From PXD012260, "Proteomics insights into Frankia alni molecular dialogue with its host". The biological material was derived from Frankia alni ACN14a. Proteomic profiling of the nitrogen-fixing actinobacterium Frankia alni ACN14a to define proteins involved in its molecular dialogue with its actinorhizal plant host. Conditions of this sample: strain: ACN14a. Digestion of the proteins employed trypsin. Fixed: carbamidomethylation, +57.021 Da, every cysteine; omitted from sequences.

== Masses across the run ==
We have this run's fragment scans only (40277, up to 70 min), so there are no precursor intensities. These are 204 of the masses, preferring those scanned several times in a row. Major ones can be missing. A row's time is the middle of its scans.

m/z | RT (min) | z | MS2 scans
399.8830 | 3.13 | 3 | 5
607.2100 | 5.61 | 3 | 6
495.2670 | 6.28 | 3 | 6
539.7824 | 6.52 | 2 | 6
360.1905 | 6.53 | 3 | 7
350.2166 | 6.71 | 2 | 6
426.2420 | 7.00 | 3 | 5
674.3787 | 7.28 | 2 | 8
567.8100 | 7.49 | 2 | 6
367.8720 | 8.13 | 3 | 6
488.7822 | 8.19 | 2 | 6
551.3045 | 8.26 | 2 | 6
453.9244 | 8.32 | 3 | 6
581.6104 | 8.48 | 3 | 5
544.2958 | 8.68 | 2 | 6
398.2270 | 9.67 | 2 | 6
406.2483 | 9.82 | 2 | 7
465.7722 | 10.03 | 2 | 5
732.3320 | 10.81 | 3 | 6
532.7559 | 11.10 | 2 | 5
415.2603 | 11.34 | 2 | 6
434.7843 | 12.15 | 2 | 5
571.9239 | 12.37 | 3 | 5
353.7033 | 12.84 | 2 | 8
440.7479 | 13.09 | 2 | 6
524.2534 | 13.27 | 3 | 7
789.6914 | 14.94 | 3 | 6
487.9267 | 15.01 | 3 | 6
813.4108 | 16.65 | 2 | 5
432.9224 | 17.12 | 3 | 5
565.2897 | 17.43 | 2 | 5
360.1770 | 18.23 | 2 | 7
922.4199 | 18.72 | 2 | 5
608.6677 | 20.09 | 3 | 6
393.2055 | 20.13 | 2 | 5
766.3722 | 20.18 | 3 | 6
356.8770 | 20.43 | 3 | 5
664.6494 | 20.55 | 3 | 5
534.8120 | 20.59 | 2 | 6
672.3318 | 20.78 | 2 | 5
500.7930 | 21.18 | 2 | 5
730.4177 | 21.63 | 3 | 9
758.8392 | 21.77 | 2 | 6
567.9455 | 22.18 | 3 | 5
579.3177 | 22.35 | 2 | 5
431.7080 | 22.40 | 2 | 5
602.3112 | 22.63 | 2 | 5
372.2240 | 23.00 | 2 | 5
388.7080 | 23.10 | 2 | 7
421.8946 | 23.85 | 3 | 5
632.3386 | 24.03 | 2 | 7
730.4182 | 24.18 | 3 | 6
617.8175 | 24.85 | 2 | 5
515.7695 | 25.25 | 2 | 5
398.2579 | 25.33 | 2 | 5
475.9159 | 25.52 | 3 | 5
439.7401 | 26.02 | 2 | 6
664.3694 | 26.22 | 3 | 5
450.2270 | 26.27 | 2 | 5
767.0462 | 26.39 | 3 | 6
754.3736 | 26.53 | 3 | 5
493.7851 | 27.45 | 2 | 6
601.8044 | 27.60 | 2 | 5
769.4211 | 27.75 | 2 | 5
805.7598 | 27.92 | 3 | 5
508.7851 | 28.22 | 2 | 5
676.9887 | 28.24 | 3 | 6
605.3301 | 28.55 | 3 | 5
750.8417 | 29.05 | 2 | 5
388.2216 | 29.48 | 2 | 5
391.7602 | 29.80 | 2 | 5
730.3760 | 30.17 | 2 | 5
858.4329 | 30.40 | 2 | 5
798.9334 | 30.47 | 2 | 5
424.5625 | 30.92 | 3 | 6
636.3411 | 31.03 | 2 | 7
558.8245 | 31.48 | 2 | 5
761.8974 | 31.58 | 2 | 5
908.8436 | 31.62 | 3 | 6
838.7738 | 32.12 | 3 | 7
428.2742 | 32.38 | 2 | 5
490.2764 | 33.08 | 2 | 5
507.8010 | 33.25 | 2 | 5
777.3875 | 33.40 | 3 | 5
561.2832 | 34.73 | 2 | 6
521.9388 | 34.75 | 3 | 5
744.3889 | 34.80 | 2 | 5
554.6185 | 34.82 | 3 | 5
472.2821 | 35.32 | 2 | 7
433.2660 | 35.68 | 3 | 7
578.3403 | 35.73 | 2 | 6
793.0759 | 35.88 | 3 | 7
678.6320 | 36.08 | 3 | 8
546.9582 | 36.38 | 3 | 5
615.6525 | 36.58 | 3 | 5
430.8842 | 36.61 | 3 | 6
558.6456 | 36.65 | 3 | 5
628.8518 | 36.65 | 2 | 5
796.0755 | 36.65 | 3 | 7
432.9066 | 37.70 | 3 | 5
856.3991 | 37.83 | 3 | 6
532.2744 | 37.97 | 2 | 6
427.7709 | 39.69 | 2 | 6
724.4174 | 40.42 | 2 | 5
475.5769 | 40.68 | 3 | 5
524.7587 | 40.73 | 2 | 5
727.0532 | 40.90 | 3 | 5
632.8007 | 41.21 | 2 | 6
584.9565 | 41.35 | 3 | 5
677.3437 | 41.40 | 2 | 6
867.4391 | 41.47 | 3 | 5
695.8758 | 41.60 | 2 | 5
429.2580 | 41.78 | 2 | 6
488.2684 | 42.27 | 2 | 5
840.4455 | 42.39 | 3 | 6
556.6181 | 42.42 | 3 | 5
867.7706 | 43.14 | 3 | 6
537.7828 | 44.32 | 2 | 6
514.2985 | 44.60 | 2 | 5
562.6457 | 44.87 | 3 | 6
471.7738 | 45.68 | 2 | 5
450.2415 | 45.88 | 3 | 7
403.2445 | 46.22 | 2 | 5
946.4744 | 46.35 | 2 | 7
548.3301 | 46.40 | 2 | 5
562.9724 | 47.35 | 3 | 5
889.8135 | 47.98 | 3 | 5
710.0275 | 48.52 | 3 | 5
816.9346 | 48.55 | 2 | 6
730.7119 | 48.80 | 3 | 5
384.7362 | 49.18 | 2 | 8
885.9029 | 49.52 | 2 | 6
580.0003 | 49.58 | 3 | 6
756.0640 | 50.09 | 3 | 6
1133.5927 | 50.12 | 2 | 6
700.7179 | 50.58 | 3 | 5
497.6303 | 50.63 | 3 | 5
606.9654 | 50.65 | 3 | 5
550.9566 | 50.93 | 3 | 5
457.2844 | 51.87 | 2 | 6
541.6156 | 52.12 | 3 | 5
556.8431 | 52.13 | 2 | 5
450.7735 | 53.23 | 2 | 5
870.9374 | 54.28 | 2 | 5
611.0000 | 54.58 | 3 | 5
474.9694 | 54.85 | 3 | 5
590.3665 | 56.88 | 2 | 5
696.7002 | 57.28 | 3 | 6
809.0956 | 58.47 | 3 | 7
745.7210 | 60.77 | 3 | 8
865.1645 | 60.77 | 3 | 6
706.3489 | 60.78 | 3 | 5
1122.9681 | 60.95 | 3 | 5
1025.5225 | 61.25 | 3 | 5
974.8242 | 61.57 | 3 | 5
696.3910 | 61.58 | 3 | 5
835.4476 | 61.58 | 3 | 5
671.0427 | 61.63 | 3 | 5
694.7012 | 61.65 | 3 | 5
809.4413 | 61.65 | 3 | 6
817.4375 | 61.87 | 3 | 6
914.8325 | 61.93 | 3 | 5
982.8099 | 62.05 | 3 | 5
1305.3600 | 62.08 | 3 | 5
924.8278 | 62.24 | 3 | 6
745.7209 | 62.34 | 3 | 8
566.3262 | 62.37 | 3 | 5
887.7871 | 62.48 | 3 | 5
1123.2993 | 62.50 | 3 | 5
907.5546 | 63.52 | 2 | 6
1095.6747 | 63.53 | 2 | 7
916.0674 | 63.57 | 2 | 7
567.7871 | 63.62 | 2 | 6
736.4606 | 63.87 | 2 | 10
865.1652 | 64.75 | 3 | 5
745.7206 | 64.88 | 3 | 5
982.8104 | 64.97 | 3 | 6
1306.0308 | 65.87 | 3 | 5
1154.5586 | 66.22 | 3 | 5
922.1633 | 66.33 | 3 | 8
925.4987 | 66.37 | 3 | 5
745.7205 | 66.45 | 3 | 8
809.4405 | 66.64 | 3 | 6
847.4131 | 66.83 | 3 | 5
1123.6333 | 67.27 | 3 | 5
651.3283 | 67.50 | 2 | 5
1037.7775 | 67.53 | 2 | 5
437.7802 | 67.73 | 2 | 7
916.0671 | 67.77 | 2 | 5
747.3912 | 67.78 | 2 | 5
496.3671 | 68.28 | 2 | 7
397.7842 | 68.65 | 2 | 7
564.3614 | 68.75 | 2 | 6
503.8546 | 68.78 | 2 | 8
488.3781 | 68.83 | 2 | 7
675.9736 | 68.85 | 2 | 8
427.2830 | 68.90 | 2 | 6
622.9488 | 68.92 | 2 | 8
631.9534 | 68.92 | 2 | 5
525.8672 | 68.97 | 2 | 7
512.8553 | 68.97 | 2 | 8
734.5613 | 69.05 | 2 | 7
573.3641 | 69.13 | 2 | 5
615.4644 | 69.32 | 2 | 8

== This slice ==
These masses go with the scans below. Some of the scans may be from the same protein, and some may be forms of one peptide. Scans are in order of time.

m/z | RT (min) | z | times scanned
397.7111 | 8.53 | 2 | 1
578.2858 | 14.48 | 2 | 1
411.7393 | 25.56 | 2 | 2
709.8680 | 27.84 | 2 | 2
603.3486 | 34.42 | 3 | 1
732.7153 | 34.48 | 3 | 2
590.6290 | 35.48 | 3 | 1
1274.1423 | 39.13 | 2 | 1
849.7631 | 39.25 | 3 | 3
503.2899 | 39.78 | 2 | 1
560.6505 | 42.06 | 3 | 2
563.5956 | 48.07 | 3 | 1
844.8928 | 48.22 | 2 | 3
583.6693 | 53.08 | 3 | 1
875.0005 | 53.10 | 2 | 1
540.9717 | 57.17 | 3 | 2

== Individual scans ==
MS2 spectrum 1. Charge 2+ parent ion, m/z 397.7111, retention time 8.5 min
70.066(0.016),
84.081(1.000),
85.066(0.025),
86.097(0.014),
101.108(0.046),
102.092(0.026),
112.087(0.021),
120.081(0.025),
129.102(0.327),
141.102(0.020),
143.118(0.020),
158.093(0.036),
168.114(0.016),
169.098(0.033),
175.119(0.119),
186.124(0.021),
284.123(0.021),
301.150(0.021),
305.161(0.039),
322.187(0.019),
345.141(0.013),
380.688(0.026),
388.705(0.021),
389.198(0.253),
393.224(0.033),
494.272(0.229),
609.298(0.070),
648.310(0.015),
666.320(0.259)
Labelled peaks:
- y1, 175.119
- y2, 322.187
- y3, 393.224
- y4, 494.272
- y5, 609.298
- y6, 666.320
- b2, 186.124
- b3, 301.150
- y1-NH3, 158.093
- y2-NH3, 305.161
- y6-H2O, 648.310
- b2-H2O, 168.114
- b2-NH3, 169.098
- b3-NH3, 284.123
- a1, 101.108
- prec-H2O^2, 388.705
- prec-NH3^2, 389.198
- internal GDTA, 345.141
- Imm-K-NH3, 84.081
- Imm-R-NH3, 112.087
- Imm-F, 120.081
Likeliest peptide: KGDTAFR, 0.99
From: Glutamate binding protein of ABC transporter system (FRAAL5714, Q0RDX0)

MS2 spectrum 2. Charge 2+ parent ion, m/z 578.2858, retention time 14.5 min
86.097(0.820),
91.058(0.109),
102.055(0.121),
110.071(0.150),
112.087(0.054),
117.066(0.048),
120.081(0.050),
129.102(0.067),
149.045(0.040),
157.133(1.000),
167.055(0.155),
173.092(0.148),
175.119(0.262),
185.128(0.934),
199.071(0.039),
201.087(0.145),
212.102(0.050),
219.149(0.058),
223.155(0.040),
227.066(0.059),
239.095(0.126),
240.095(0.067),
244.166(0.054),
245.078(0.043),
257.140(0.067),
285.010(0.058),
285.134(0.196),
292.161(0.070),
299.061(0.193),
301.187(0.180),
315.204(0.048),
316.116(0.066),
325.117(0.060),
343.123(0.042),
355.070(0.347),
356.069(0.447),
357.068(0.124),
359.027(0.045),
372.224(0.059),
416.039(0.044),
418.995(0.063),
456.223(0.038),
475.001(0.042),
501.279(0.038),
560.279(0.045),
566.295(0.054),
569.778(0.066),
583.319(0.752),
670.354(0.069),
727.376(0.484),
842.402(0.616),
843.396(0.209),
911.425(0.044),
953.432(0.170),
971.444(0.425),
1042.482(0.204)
Labelled peaks:
- y2, 244.166
- y3, 301.187
- y4, 372.224
- y6, 583.319
- y6^2, 292.161
- y7, 670.354
- y8, 727.376
- y9, 842.402
- y10, 971.444
- y11, 1042.482
- b2, 185.128
- y1-H2O, 129.102
- y6-NH3, 566.295
- y10-H2O, 953.432
- a2, 157.133
- prec-NH3^2, 569.778
- internal AE-CO, 173.092
- internal AE, 201.087
- internal PN, 212.102
- internal ED-H2O, 227.066
- internal ED, 245.078
- internal AED, 316.116
- Imm-L/I, 86.097
- Imm-E, 102.055
Likeliest peptide: LAEDGSPNAGPK, 0.99
From: DNA primase (dnaG, Q0RP59)

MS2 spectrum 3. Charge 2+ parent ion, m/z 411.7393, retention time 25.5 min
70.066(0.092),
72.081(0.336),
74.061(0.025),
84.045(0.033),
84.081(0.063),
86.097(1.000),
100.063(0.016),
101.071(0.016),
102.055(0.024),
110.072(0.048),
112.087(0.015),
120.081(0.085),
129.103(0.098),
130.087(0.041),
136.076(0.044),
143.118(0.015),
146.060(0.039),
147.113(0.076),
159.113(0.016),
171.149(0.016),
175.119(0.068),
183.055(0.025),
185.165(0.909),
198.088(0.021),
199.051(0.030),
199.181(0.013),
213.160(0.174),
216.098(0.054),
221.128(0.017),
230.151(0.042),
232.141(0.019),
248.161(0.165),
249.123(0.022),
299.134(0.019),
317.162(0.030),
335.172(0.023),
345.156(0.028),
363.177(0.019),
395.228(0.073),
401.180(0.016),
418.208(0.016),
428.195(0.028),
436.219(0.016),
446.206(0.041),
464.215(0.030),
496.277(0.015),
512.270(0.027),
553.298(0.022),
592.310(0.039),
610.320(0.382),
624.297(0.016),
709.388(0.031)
Labelled peaks:
- y1, 147.113
- y2, 248.161
- y3, 395.228
- y4, 496.277
- y5, 553.298
- y6, 610.320
- y7, 709.388
- b2, 213.160
- y1-H2O, 129.103
- y1-NH3, 130.087
- y2-H2O, 230.151
- y6-H2O, 592.310
- a2, 185.165
- internal GGT-H2O, 198.088
- internal GGT, 216.098
- internal TF-CO, 221.128
- internal TF, 249.123
- Imm-V, 72.081
- Imm-T, 74.061
- Imm-K-NH3, 84.081
- Imm-L/I, 86.097
- Imm-F, 120.081
Likeliest peptide: LVGGTFTK, 0.99
From: Glutamate binding protein of ABC transporter system (FRAAL5714, Q0RDX0)

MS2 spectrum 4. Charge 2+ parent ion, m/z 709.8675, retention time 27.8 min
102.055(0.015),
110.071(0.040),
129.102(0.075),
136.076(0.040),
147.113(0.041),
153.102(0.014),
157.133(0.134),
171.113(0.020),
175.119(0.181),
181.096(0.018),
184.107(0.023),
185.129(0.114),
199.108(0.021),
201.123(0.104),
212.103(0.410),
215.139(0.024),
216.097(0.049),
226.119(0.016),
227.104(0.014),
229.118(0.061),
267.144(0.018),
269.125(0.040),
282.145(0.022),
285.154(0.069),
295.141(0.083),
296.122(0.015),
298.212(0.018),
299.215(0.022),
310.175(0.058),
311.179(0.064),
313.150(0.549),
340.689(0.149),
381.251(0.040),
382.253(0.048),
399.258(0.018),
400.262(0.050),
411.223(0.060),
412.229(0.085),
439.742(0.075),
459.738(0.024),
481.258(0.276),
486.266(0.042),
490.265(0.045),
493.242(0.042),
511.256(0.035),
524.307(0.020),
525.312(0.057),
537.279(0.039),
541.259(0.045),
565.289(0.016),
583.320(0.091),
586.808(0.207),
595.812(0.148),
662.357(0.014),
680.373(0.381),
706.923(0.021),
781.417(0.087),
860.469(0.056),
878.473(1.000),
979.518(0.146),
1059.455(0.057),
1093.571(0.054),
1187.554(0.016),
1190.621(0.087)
Labelled peaks:
- y1, 175.119
- y4, 486.266
- y5, 583.320
- y6, 680.373
- y6^2, 340.689
- y7, 781.417
- y8, 878.473
- y8^2, 439.742
- y9, 979.518
- y9^2, 490.265
- y10, 1093.571
- y11, 1190.621
- y11^2, 595.812
- b2, 229.118
- b5, 541.259
- y6-H2O, 662.357
- y8-H2O, 860.469
- y9-H2O^2, 481.258
- y11-H2O^2, 586.808
- a2, 201.123
- internal TP-CO, 171.113
- internal TP-H2O, 181.096
- internal PN-CO, 184.107
- internal TP, 199.108
- internal PN, 212.103
- internal NT, 216.097
- internal EP, 227.104
- internal PNT-H2O, 295.141
- internal PNT, 313.150
- Imm-E, 102.055
Likeliest peptide: VEPNTPTPPPVDR, 0.99
From: Glutamate binding protein of ABC transporter system (FRAAL5714, Q0RDX0)

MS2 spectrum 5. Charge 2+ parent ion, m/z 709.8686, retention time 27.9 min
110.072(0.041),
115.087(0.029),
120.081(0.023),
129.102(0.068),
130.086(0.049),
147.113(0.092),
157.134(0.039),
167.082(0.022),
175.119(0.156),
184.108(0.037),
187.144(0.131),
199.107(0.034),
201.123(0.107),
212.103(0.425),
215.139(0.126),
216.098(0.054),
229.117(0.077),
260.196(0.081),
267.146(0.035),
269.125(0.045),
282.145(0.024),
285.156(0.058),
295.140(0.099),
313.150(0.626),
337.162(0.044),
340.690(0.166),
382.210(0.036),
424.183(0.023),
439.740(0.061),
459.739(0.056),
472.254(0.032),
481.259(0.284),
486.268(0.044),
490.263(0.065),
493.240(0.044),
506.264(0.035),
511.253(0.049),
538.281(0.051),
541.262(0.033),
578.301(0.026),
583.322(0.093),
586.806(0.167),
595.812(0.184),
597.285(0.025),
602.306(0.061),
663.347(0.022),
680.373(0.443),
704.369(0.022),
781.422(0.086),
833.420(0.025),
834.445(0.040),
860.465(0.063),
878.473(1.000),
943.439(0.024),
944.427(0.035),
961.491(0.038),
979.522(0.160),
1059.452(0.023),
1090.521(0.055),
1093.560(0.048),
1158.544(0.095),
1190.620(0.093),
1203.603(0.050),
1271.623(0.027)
Same precursor as scan 4 and at about the same time. The peaks in common include that scan's y7, y8, y8^2, y9, y9^2, y10, y11 and y11^2.
Labelled peaks:
- y1, 175.119
- y4, 486.268
- y5, 583.322
- y6, 680.373
- y6^2, 340.690
- y7, 781.422
- y8, 878.473
- y8^2, 439.740
- y9, 979.522
- y9^2, 490.263
- y10, 1093.560
- y11, 1190.620
- y11^2, 595.812
- b2, 229.117
- b5, 541.262
- y6-NH3, 663.347
- y7-H2O^2, 382.210
- y8-H2O, 860.465
- y9-H2O^2, 481.259
- y10-H2O^2, 538.281
- y11-H2O^2, 586.806
- a2, 201.123
- internal PN-CO, 184.108
- internal TP, 199.107
- internal PN, 212.103
- internal NT, 216.098
- internal PNT-H2O, 295.140
- internal PNT, 313.150
- internal PPPVD, 506.264
- internal PNTPT, 511.253
Likeliest peptide: VEPNTPTPPPVDR, 0.99
From: Glutamate binding protein of ABC transporter system (FRAAL5714, Q0RDX0)

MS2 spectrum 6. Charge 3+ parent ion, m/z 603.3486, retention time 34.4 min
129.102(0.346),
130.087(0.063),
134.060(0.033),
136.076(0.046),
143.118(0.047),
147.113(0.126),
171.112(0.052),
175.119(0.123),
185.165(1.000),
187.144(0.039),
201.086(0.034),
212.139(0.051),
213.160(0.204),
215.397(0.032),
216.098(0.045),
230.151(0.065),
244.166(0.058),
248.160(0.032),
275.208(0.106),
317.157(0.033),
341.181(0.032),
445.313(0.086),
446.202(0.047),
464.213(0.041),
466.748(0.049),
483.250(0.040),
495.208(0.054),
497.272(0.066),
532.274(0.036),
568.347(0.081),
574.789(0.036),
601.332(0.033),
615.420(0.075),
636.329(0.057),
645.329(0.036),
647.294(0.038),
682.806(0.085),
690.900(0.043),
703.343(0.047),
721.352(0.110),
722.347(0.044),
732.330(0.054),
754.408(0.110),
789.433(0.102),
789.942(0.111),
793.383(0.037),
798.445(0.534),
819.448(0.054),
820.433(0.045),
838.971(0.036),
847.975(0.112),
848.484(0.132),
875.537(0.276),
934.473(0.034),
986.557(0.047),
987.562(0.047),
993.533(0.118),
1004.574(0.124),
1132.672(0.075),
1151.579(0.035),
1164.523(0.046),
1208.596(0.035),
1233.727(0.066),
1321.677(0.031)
Against scan 3, this peptide measures about 985.56 Da heavier. The peaks in common include scan 3's b2 and y1. Shifted by that mass: scan 3's y2 to 1233.727 (y11 here).
Labelled peaks:
- y1, 147.113
- y2, 275.208
- y4, 445.313
- y6, 615.420
- y8, 875.537
- y9, 1004.574
- y10, 1132.672
- y11, 1233.727
- y12^2, 690.900
- y15^2, 798.445
- y16^2, 847.975
- b2, 213.160
- y1-H2O, 129.102
- y1-NH3, 130.087
- y9-NH3, 987.562
- y15-H2O^2, 789.433
- y16-H2O^2, 838.971
- a2, 185.165
- internal GI-CO, 143.118
- internal GI, 171.112
- internal TK-H2O, 212.139
- internal GGT, 216.098
- internal TK, 230.151
- internal PYGIGI, 601.332
- Imm-Y, 136.076
- y16^2 isotope, 848.484
Likeliest peptide: LVGGTFTKEPYGIGIKK, 0.99
From: Glutamate binding protein of ABC transporter system (FRAAL5714, Q0RDX0)

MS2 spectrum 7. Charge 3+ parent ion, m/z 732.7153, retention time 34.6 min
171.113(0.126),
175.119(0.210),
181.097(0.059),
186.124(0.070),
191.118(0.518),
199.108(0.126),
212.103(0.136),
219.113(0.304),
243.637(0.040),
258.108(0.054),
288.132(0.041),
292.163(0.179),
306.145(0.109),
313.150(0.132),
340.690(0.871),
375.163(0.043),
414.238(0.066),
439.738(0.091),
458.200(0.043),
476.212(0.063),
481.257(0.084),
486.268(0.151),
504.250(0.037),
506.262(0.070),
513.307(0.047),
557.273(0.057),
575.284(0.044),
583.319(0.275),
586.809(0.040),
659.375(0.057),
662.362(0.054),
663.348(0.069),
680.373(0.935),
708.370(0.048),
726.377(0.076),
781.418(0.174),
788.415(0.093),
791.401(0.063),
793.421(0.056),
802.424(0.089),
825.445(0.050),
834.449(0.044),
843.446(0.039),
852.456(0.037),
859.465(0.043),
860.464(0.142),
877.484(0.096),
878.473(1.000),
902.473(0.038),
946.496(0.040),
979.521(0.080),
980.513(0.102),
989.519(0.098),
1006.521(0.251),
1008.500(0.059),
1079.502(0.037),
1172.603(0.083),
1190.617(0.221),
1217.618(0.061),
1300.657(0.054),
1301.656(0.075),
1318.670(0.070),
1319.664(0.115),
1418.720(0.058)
Compared with scan 5, this peptide measures about 777.40 Da heavier. Recurring here: scan 5's y5, y6, y6^2, y7, y8, y8^2, y9 and y11. Moved by the same mass: that scan's b2 to 1006.521 (b10 here), b5 to 1318.670 (b13 here).
Labelled peaks:
- y1, 175.119
- y4, 486.268
- y4^2, 243.637
- y5, 583.319
- y5^2, 292.163
- y6, 680.373
- y6^2, 340.690
- y7, 781.418
- y8, 878.473
- y8^2, 439.738
- y9, 979.521
- y11, 1190.617
- y12, 1319.664
- y13, 1418.720
- y15^2, 802.424
- y19^2, 989.519
- b2, 219.113
- b3, 306.145
- b9, 877.484
- b10, 1006.521
- b12, 1217.618
- b13, 1318.670
- y6-H2O, 662.362
- y6-NH3, 663.348
- y9-H2O^2, 481.257
- y11-H2O, 1172.603
- y11-H2O^2, 586.809
- y15-H2O^2, 793.421
- y16-NH3^2, 843.446
- y19-H2O^2, 980.513
- b3-H2O, 288.132
- b4-H2O, 375.163
- b5-H2O, 476.212
- b6-H2O, 575.284
- b9-H2O, 859.465
- b13-H2O, 1300.657
- a2, 191.118
- internal TP-CO, 171.113
- internal TP-H2O, 181.097
- internal GK, 186.124
- internal TP, 199.108
- internal PN, 212.103
- internal PNT, 313.150
- internal PPPVD, 506.262
- b13-H2O isotope, 1301.656
Likeliest peptide: AFSSTVGKVEPNTPTPPPVDR, 0.99
From: Glutamate binding protein of ABC transporter system (FRAAL5714, Q0RDX0)

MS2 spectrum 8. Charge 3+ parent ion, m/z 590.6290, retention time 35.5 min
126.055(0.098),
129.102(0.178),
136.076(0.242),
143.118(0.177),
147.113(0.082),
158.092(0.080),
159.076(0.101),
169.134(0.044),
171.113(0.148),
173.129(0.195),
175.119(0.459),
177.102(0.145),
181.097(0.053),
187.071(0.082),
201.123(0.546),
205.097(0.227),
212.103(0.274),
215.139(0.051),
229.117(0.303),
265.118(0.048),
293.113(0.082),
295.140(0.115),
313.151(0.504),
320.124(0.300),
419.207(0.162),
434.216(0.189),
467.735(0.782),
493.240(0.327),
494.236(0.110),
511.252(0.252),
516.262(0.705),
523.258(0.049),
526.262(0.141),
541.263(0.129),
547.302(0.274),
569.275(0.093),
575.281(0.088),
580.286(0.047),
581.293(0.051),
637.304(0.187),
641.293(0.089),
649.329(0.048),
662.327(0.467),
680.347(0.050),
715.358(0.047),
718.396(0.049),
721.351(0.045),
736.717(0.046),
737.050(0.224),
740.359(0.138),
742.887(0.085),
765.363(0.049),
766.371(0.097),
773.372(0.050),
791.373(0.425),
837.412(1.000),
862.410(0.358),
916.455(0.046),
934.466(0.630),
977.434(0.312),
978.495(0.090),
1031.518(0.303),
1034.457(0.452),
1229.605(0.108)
Relative to scan 5, this peptide measures about 351.14 Da heavier. Shared peaks include that scan's b2 and b5. Moved by the same mass, divided by the ion's charge: scan 5's y1 to 526.262 (y4 here), y4 to 837.412 (y7 here), y5 to 934.466 (y8 here), y6 to 1031.518 (y9 here), y6^2 to 516.262 (y9^2 here).
Labelled peaks:
- y4, 526.262
- y5, 641.293
- y6, 740.359
- y7, 837.412
- y7^2, 419.207
- y8, 934.466
- y8^2, 467.735
- y9, 1031.518
- y9^2, 516.262
- b2, 229.117
- b5, 541.263
- b7-H2O, 721.351
- a2, 201.123
- internal PN, 212.103
- internal YT, 265.118
- internal PNT-H2O, 295.140
- internal PNT, 313.151
- internal PNTPT, 511.252
- Imm-Y, 136.076
Likeliest peptide: VEPNTPTPPPVDRYTS, 0.99
From: Glutamate binding protein of ABC transporter system (FRAAL5714, Q0RDX0)

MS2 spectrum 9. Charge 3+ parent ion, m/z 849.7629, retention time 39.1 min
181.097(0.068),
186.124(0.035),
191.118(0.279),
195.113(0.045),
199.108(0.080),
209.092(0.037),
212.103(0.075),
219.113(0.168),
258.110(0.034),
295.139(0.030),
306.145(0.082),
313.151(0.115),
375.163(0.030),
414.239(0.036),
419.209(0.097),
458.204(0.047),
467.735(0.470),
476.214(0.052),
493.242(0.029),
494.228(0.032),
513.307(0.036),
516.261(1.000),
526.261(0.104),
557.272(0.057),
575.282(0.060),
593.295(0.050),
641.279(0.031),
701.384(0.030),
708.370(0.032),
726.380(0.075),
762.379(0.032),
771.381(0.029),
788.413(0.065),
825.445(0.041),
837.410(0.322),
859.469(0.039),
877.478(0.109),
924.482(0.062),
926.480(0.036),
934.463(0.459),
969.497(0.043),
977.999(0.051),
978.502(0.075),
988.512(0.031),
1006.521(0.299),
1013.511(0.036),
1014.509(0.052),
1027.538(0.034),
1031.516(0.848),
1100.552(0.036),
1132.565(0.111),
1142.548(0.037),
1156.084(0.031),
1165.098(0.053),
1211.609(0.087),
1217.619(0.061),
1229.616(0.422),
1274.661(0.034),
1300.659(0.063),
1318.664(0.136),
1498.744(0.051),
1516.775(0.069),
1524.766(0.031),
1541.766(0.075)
Against scan 7, the neutral mass is about 351.14 Da heavier. The peaks in common include scan 7's b2, b3, b9, b10, b12 and b13. Shifted by that mass, divided by the ion's charge: scan 7's y1 to 526.261 (y4 here), y4 to 837.410 (y7 here), y4^2 to 419.209 (y7^2 here), y5 to 934.463 (y8 here), y5^2 to 467.735 (y8^2 here).
Labelled peaks:
- y4, 526.261
- y7, 837.410
- y7^2, 419.209
- y8, 934.463
- y8^2, 467.735
- y9, 1031.516
- y9^2, 516.261
- y10, 1132.565
- y11, 1229.616
- y14, 1541.766
- y14^2, 771.381
- y18^2, 977.999
- y19^2, 1027.538
- y22^2, 1165.098
- b2, 219.113
- b3, 306.145
- b5, 494.228
- b6, 593.295
- b9, 877.478
- b10, 1006.521
- b12, 1217.619
- b13, 1318.664
- b15, 1516.775
- y9-H2O, 1013.511
- y11-H2O, 1211.609
- y14-H2O^2, 762.379
- y22-H2O^2, 1156.084
- b4-H2O, 375.163
- b5-H2O, 476.214
- b6-H2O, 575.282
- b9-H2O, 859.469
- b10-H2O, 988.512
- b13-H2O, 1300.659
- b15-H2O, 1498.744
- a2, 191.118
- internal TP-H2O, 181.097
- internal GK, 186.124
- internal PP, 195.113
- internal TP, 199.108
- internal PN, 212.103
- internal PNT-H2O, 295.139
- internal PNT, 313.151
- y18^2 isotope, 978.502
Likeliest peptide: AFSSTVGKVEPNTPTPPPVDRYTS, 0.99
From: Glutamate binding protein of ABC transporter system (FRAAL5714, Q0RDX0)

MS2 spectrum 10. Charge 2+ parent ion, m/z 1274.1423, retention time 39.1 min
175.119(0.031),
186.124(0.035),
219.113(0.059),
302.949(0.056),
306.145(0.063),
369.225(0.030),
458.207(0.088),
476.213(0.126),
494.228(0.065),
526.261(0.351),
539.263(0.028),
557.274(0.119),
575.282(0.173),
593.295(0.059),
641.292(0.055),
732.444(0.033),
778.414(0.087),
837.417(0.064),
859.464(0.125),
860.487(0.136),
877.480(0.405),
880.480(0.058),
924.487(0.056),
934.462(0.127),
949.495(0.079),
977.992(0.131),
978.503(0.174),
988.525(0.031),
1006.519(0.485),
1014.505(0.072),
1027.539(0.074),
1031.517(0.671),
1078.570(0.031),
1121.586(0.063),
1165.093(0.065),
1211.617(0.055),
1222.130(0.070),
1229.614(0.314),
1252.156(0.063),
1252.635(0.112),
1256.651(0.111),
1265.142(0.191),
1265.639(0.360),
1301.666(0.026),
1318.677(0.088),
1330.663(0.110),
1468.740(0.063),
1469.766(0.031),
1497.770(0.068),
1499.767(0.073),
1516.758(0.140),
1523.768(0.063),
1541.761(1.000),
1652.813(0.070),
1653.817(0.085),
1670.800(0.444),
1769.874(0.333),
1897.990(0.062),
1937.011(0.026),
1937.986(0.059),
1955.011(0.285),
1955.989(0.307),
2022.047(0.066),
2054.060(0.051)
The same neutral mass as scan 9, in a different charge state and at about the same time. Shared peaks include scan 9's y7, y8, y9, y11, y14, y18^2, y19^2 and y22^2.
Labelled peaks:
- y4, 526.261
- y5, 641.292
- y7, 837.417
- y8, 934.462
- y9, 1031.517
- y11, 1229.614
- y12, 1330.663
- y14, 1541.761
- y15, 1670.800
- y16, 1769.874
- y17, 1897.990
- y17^2, 949.495
- y18, 1955.011
- y18^2, 977.992
- y19, 2054.060
- y19^2, 1027.539
- y21^2, 1121.586
- y22^2, 1165.093
- b2, 219.113
- b3, 306.145
- b5, 494.228
- b6, 593.295
- b8, 778.414
- b9, 877.480
- b10, 1006.519
- b13, 1318.677
- b15, 1516.758
- b20, 2022.047
- y9-NH3, 1014.505
- y11-H2O, 1211.617
- y14-H2O, 1523.768
- y15-H2O, 1652.813
- y18-H2O, 1937.011
- y18-NH3, 1937.986
- b5-H2O, 476.213
- b6-H2O, 575.282
- b9-H2O, 859.464
- b10-H2O, 988.525
- b15-NH3, 1499.767
- prec-H2O^2, 1265.142
- prec-NH3^2, 1265.639
- internal GK, 186.124
- y15-H2O isotope, 1653.817
Likeliest peptide: AFSSTVGKVEPNTPTPPPVDRYTS, 0.99
From: Glutamate binding protein of ABC transporter system (FRAAL5714, Q0RDX0)

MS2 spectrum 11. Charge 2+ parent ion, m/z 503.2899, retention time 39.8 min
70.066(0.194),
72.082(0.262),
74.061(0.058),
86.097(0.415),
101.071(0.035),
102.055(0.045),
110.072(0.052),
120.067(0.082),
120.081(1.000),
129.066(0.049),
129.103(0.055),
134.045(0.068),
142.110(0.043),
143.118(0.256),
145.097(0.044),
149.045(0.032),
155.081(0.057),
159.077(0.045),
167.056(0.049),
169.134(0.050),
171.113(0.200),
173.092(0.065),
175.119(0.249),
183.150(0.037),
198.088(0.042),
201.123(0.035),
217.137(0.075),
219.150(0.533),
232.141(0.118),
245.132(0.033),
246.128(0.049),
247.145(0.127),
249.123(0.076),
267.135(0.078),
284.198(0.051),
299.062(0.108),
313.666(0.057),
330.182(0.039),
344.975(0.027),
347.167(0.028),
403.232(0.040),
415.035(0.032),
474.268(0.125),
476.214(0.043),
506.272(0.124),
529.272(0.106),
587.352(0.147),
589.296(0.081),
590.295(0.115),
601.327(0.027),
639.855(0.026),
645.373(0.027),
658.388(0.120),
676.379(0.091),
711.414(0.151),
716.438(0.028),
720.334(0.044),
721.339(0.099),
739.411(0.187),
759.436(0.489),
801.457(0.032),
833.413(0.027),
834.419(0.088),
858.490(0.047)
Labelled peaks:
- y1, 175.119
- y3, 403.232
- y4, 474.268
- y5, 587.352
- y6, 658.388
- y7, 759.436
- b2, 247.145
- b3-H2O, 330.182
- a2, 219.150
- internal TA-CO, 145.097
- internal TA-H2O, 155.081
- internal TA, 173.092
- internal VT, 201.123
- Imm-V, 72.082
- Imm-T, 74.061
- Imm-L/I, 86.097
- Imm-E, 102.055
- Imm-F, 120.081
Likeliest peptide: FVTALAVER, 0.99
From: DNA primase (dnaG, Q0RP59)
Apparently also in the isolation window: AVLMLEDGR, 2+, precursor 502.27. Ions: b2 171.113, y2 232.141, b3 284.198, y3 347.167, y4 476.214, y5 589.296, y6 720.334

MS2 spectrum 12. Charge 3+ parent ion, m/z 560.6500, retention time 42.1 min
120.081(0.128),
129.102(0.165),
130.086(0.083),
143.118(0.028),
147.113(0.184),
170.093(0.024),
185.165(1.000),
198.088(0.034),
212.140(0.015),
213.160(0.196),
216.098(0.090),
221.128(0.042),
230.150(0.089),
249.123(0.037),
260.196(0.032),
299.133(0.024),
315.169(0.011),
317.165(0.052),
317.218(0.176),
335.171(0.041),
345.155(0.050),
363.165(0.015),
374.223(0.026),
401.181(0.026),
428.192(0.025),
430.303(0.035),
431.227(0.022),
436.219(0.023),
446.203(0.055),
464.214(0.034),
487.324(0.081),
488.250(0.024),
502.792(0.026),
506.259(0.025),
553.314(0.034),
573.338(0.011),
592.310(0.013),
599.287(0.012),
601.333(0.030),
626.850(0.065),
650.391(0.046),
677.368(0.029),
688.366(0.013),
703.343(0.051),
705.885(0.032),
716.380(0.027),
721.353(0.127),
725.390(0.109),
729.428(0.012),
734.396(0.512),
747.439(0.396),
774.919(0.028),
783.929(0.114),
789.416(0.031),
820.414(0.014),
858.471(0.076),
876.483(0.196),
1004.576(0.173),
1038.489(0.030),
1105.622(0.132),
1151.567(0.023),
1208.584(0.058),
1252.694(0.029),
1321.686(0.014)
Compared with scan 6, the neutral mass is about 128.10 Da lighter. The peaks in common include scan 6's b2 and y1. Moved by the same mass: scan 6's y4 to 317.218 (y3 here), y6 to 487.324 (y5 here), y8 to 747.439 (y7 here), y9 to 876.483 (y8 here), y10 to 1004.576 (y9 here).
Labelled peaks:
- y1, 147.113
- y2, 260.196
- y3, 317.218
- y4, 430.303
- y5, 487.324
- y6, 650.391
- y7, 747.439
- y7^2, 374.223
- y8, 876.483
- y9, 1004.576
- y9^2, 502.792
- y10, 1105.622
- y10^2, 553.314
- y11, 1252.694
- y11^2, 626.850
- y12^2, 677.368
- y13^2, 705.885
- y14^2, 734.396
- y15^2, 783.929
- b2, 213.160
- y1-H2O, 129.102
- y1-NH3, 130.086
- y8-H2O, 858.471
- y14-H2O^2, 725.390
- y15-H2O^2, 774.919
- a2, 185.165
- internal GGT-H2O, 198.088
- internal TK-H2O, 212.140
- internal GGT, 216.098
- internal TF-CO, 221.128
- internal TK, 230.150
- internal TF, 249.123
- internal GGTF, 363.165
- internal PYGI, 431.227
- internal PYGIG, 488.250
- internal FTKE, 506.259
- internal PYGIGI, 601.333
- Imm-F, 120.081
Likeliest peptide: LVGGTFTKEPYGIGIK, 0.99
From: Glutamate binding protein of ABC transporter system (FRAAL5714, Q0RDX0)

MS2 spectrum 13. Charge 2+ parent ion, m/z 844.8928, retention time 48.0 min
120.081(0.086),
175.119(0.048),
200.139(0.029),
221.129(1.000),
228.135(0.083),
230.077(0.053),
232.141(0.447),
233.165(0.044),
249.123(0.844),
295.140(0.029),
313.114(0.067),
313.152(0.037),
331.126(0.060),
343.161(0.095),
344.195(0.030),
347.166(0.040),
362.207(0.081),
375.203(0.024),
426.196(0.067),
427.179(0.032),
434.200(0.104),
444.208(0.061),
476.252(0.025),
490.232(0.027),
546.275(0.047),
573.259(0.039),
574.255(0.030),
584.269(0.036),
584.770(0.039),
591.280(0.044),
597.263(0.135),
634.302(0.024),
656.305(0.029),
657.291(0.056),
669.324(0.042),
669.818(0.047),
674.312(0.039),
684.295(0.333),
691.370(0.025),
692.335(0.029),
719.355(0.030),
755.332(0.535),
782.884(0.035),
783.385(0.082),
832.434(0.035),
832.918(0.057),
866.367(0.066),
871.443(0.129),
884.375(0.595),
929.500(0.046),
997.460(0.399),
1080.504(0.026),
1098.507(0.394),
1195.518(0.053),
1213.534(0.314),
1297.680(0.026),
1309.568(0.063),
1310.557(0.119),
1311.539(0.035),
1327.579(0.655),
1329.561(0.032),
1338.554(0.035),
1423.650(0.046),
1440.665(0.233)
Labelled peaks:
- y1, 175.119
- y2, 232.141
- y3, 347.166
- y4, 434.200
- y5, 597.263
- y6, 684.295
- y7, 755.332
- y8, 884.375
- y9, 997.460
- y10, 1098.507
- y11, 1213.534
- y12, 1327.579
- y13, 1440.665
- b2, 249.123
- b3, 362.207
- b4, 476.252
- b5, 591.280
- y8-H2O, 866.367
- y9-H2O^2, 490.232
- y10-H2O, 1080.504
- y11-H2O, 1195.518
- y12-H2O, 1309.568
- y12-NH3, 1310.557
- b3-H2O, 344.195
- b5-NH3, 574.255
- b6-H2O, 674.312
- a2, 221.129
- internal IN-CO, 200.139
- internal IN, 228.135
- internal ND, 230.077
- internal NDT-H2O, 313.114
- internal NDT, 331.126
- internal IND, 343.161
- internal FIN, 375.203
- internal INDT, 444.208
- Imm-F, 120.081
Likeliest peptide: TFINDTLEASYSDGR, 0.99
From: Glutamate binding protein of ABC transporter system (FRAAL5714, Q0RDX0)

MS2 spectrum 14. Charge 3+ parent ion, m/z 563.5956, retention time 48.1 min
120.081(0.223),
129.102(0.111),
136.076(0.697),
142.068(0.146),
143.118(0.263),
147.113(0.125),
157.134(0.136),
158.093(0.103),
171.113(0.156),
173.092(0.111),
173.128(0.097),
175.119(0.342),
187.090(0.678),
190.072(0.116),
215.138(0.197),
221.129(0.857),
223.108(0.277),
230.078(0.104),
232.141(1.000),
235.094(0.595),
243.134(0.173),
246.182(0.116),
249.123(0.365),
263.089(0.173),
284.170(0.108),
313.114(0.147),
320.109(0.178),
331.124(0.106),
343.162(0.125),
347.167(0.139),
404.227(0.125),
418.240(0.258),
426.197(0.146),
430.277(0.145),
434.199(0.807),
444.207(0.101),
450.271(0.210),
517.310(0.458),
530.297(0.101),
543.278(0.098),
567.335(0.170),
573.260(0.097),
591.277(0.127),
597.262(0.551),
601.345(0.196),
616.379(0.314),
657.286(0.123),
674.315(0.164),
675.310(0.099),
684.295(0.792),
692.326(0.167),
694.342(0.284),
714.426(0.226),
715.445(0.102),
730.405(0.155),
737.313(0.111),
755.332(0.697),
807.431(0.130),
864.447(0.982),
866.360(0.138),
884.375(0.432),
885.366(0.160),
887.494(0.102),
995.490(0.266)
The same neutral mass as scan 13, at another charge and at about the same time. Recurring here: scan 13's y1, y2, y3, y4, y5, y6, y7 and y8.
Labelled peaks:
- y1, 175.119
- y2, 232.141
- y3, 347.167
- y4, 434.199
- y5, 597.262
- y6, 684.295
- y7, 755.332
- y8, 884.375
- b2, 249.123
- b5, 591.277
- b6, 692.326
- y1-NH3, 158.093
- y8-H2O, 866.360
- b6-H2O, 674.315
- a2, 221.129
- internal TL, 215.138
- internal ND, 230.078
- internal LE, 243.134
- internal NDT-H2O, 313.114
- internal NDT, 331.124
- internal IND, 343.162
- internal INDT, 444.207
- Imm-F, 120.081
- Imm-Y, 136.076
Likeliest peptide: TFINDTLEASYSDGR, 0.99
From: Glutamate binding protein of ABC transporter system (FRAAL5714, Q0RDX0)

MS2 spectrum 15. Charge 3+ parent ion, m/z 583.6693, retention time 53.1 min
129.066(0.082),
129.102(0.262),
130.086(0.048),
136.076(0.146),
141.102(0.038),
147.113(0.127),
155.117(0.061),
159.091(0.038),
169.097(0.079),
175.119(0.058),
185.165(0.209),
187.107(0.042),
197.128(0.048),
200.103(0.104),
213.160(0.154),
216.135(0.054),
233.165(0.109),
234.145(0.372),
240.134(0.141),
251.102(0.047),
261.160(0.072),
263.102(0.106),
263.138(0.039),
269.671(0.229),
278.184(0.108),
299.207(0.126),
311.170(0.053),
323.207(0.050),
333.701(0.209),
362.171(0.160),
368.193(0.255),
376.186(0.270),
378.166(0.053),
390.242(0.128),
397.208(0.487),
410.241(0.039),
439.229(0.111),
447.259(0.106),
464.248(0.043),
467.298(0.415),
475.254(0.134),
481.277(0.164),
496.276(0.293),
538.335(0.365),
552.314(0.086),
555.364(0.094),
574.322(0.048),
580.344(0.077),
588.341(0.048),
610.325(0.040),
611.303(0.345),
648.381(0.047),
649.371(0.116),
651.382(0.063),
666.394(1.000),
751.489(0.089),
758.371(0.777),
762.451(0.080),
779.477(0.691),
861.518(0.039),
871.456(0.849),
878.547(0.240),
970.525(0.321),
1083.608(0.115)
Labelled peaks:
- y1, 147.113
- y2, 234.145
- y3, 397.208
- y4, 496.276
- y5, 611.303
- y6, 758.371
- y7, 871.456
- y8, 970.525
- y9, 1083.608
- b3, 299.207
- b5, 467.298
- b6, 538.335
- b6^2, 269.671
- b7, 666.394
- b7^2, 333.701
- b8, 779.477
- b8^2, 390.242
- b9, 878.547
- y1-H2O, 129.102
- y1-NH3, 130.086
- y2-H2O, 216.135
- b3-H2O^2, 141.102
- b6-NH3^2, 261.160
- b7-H2O, 648.381
- b7-NH3, 649.371
- b8-NH3, 762.451
- b9-NH3, 861.518
- internal AP, 169.097
- internal LV-CO, 185.165
- internal AQ, 200.103
- internal LV, 213.160
- internal APA, 240.134
- internal YS, 251.102
- internal FD, 263.102
- internal VY, 263.138
- internal APAA, 311.170
- internal FDV, 362.171
- internal PAAQ, 368.193
- internal LFD, 376.186
- internal DVY, 378.166
- internal VLFD, 475.254
- internal PAAQL, 481.277
- internal PAAQLV, 580.344
- Imm-Y, 136.076
Likeliest peptide: KVAPAAQLVLFDVYSK, 0.99
From: Glutamate binding protein of ABC transporter system (FRAAL5714, Q0RDX0)

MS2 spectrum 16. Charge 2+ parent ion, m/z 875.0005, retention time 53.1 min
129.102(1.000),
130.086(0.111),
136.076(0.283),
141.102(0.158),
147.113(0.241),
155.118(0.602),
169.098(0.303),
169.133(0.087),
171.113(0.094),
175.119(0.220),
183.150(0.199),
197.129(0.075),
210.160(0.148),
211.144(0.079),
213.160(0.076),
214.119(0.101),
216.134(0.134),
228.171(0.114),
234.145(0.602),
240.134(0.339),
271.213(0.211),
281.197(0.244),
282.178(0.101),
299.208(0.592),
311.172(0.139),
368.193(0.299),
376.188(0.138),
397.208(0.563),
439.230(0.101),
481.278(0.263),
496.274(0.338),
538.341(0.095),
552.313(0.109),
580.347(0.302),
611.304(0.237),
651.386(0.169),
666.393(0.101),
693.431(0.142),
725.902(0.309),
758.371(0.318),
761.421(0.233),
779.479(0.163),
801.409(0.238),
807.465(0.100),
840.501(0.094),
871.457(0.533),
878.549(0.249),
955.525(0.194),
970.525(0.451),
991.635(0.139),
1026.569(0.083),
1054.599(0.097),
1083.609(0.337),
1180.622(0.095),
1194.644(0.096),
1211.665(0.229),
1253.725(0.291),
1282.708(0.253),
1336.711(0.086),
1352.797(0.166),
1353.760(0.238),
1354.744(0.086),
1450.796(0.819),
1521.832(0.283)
Same neutral mass as scan 15, in a different charge state and at about the same time. Recurring here: that scan's y2, y3, y4, y5, y6, y7, y8 and y9.
Labelled peaks:
- y1, 147.113
- y2, 234.145
- y3, 397.208
- y4, 496.274
- y5, 611.304
- y6, 758.371
- y7, 871.457
- y8, 970.525
- y9, 1083.609
- y10, 1211.665
- y11, 1282.708
- y13, 1450.796
- y13^2, 725.902
- y14, 1521.832
- y14^2, 761.421
- b2, 228.171
- b3, 299.208
- b6, 538.341
- b7, 666.393
- b8, 779.479
- b9, 878.549
- b10, 991.635
- b12, 1253.725
- b13, 1352.797
- y1-H2O, 129.102
- y1-NH3, 130.086
- y2-H2O, 216.134
- y10-NH3, 1194.644
- y12-NH3, 1336.711
- b2-H2O, 210.160
- b2-NH3, 211.144
- b3-H2O, 281.197
- b3-NH3, 282.178
- a3, 271.213
- internal AP-CO, 141.102
- internal AP, 169.098
- internal VA, 171.113
- internal LV, 213.160
- internal APA, 240.134
- internal APAA, 311.172
- internal PAAQ, 368.193
- internal LFD, 376.188
- internal PAAQL, 481.278
- internal PAAQLV, 580.347
- Imm-Y, 136.076
Likeliest peptide: KVAPAAQLVLFDVYSK, 0.99
From: Glutamate binding protein of ABC transporter system (FRAAL5714, Q0RDX0)

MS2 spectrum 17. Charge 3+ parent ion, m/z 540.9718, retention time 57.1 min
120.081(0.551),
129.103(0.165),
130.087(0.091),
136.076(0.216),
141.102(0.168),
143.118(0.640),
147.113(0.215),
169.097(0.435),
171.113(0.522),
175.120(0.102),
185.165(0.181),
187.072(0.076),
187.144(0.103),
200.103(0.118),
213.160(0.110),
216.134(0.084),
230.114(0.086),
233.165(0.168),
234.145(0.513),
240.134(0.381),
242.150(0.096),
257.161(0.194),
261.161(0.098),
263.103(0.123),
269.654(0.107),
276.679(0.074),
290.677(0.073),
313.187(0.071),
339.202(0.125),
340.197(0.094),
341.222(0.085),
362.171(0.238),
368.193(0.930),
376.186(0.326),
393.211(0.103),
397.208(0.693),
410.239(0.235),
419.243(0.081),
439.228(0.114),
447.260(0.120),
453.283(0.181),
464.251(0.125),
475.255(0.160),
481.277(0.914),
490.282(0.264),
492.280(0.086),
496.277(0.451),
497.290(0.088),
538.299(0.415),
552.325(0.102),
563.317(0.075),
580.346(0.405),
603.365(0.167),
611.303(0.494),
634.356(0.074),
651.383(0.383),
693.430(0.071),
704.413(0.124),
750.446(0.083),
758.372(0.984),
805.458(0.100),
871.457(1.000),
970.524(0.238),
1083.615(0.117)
Against scan 15, this peptide measures about 128.09 Da lighter. Recurring here: that scan's y2, y3, y4, y5, y6, y7, y8 and y9. Moved by the same mass: that scan's b3 to 171.113 (b2 here), b5 to 339.202 (b4 here), b6 to 410.239 (b5 here), b7 to 538.299 (b6 here), b8 to 651.383 (b7 here).
Labelled peaks:
- y1, 147.113
- y2, 234.145
- y3, 397.208
- y4, 496.277
- y5, 611.303
- y6, 758.372
- y7, 871.457
- y8, 970.524
- y9, 1083.615
- b2, 171.113
- b4, 339.202
- b5, 410.239
- b6, 538.299
- b7, 651.383
- b8, 750.446
- y1-H2O, 129.103
- y1-NH3, 130.087
- y2-H2O, 216.134
- b7-NH3, 634.356
- a2, 143.118
- internal AP-CO, 141.102
- internal AP, 169.097
- internal LV-CO, 185.165
- internal AQ, 200.103
- internal LV, 213.160
- internal LF-CO, 233.165
- internal APA, 240.134
- internal QL, 242.150
- internal LF, 261.161
- internal FD, 263.103
- internal AQL, 313.187
- internal FDV, 362.171
- internal PAAQ, 368.193
- internal LFD, 376.186
- internal VLFD, 475.255
- internal PAAQL, 481.277
- internal PAAQLV, 580.346
- Imm-F, 120.081
- Imm-Y, 136.076
Likeliest peptide: VAPAAQLVLFDVYSK, 0.99
From: Glutamate binding protein of ABC transporter system (FRAAL5714, Q0RDX0)

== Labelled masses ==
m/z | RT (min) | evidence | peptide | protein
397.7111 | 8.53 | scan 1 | KGDTAFR | Glutamate binding protein of ABC transporter system (Q0RDX0)
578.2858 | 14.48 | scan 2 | LAEDGSPNAGPK | dnaG
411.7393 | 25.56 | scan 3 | LVGGTFTK | Glutamate binding protein of ABC transporter system (Q0RDX0)
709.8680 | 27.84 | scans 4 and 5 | VEPNTPTPPPVDR | Glutamate binding protein of ABC transporter system (Q0RDX0)
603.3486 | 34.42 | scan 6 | LVGGTFTKEPYGIGIKK | Glutamate binding protein of ABC transporter system (Q0RDX0)
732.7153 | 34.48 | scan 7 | AFSSTVGKVEPNTPTPPPVDR | Glutamate binding protein of ABC transporter system (Q0RDX0)
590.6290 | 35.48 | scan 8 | VEPNTPTPPPVDRYTS | Glutamate binding protein of ABC transporter system (Q0RDX0)
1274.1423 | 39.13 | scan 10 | AFSSTVGKVEPNTPTPPPVDRYTS | Glutamate binding protein of ABC transporter system (Q0RDX0)
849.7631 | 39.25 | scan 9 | AFSSTVGKVEPNTPTPPPVDRYTS | Glutamate binding protein of ABC transporter system (Q0RDX0)
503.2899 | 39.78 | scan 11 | FVTALAVER | dnaG
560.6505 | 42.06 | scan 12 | LVGGTFTKEPYGIGIK | Glutamate binding protein of ABC transporter system (Q0RDX0)
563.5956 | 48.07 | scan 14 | TFINDTLEASYSDGR | Glutamate binding protein of ABC transporter system (Q0RDX0)
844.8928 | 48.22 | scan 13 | TFINDTLEASYSDGR | Glutamate binding protein of ABC transporter system (Q0RDX0)
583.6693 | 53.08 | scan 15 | KVAPAAQLVLFDVYSK | Glutamate binding protein of ABC transporter system (Q0RDX0)
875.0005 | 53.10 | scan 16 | KVAPAAQLVLFDVYSK | Glutamate binding protein of ABC transporter system (Q0RDX0)
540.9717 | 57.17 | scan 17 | VAPAAQLVLFDVYSK | Glutamate binding protein of ABC transporter system (Q0RDX0)

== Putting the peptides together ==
- Scans 1, 3, 4, 5, 6, 7, 8, 9, 10, 12, 13, 14, 15, 16 and 17: 11 peptides of Glutamate binding protein of ABC transporter system (FRAAL5714, Q0RDX0). These scans cover residues 218-233, 266-303 and 307-330 of its 330 residues.
- Scans 2 and 11: 2 peptides of DNA primase (dnaG, Q0RP59). These scans cover residues 299-310 and 623-631 of its 703 residues.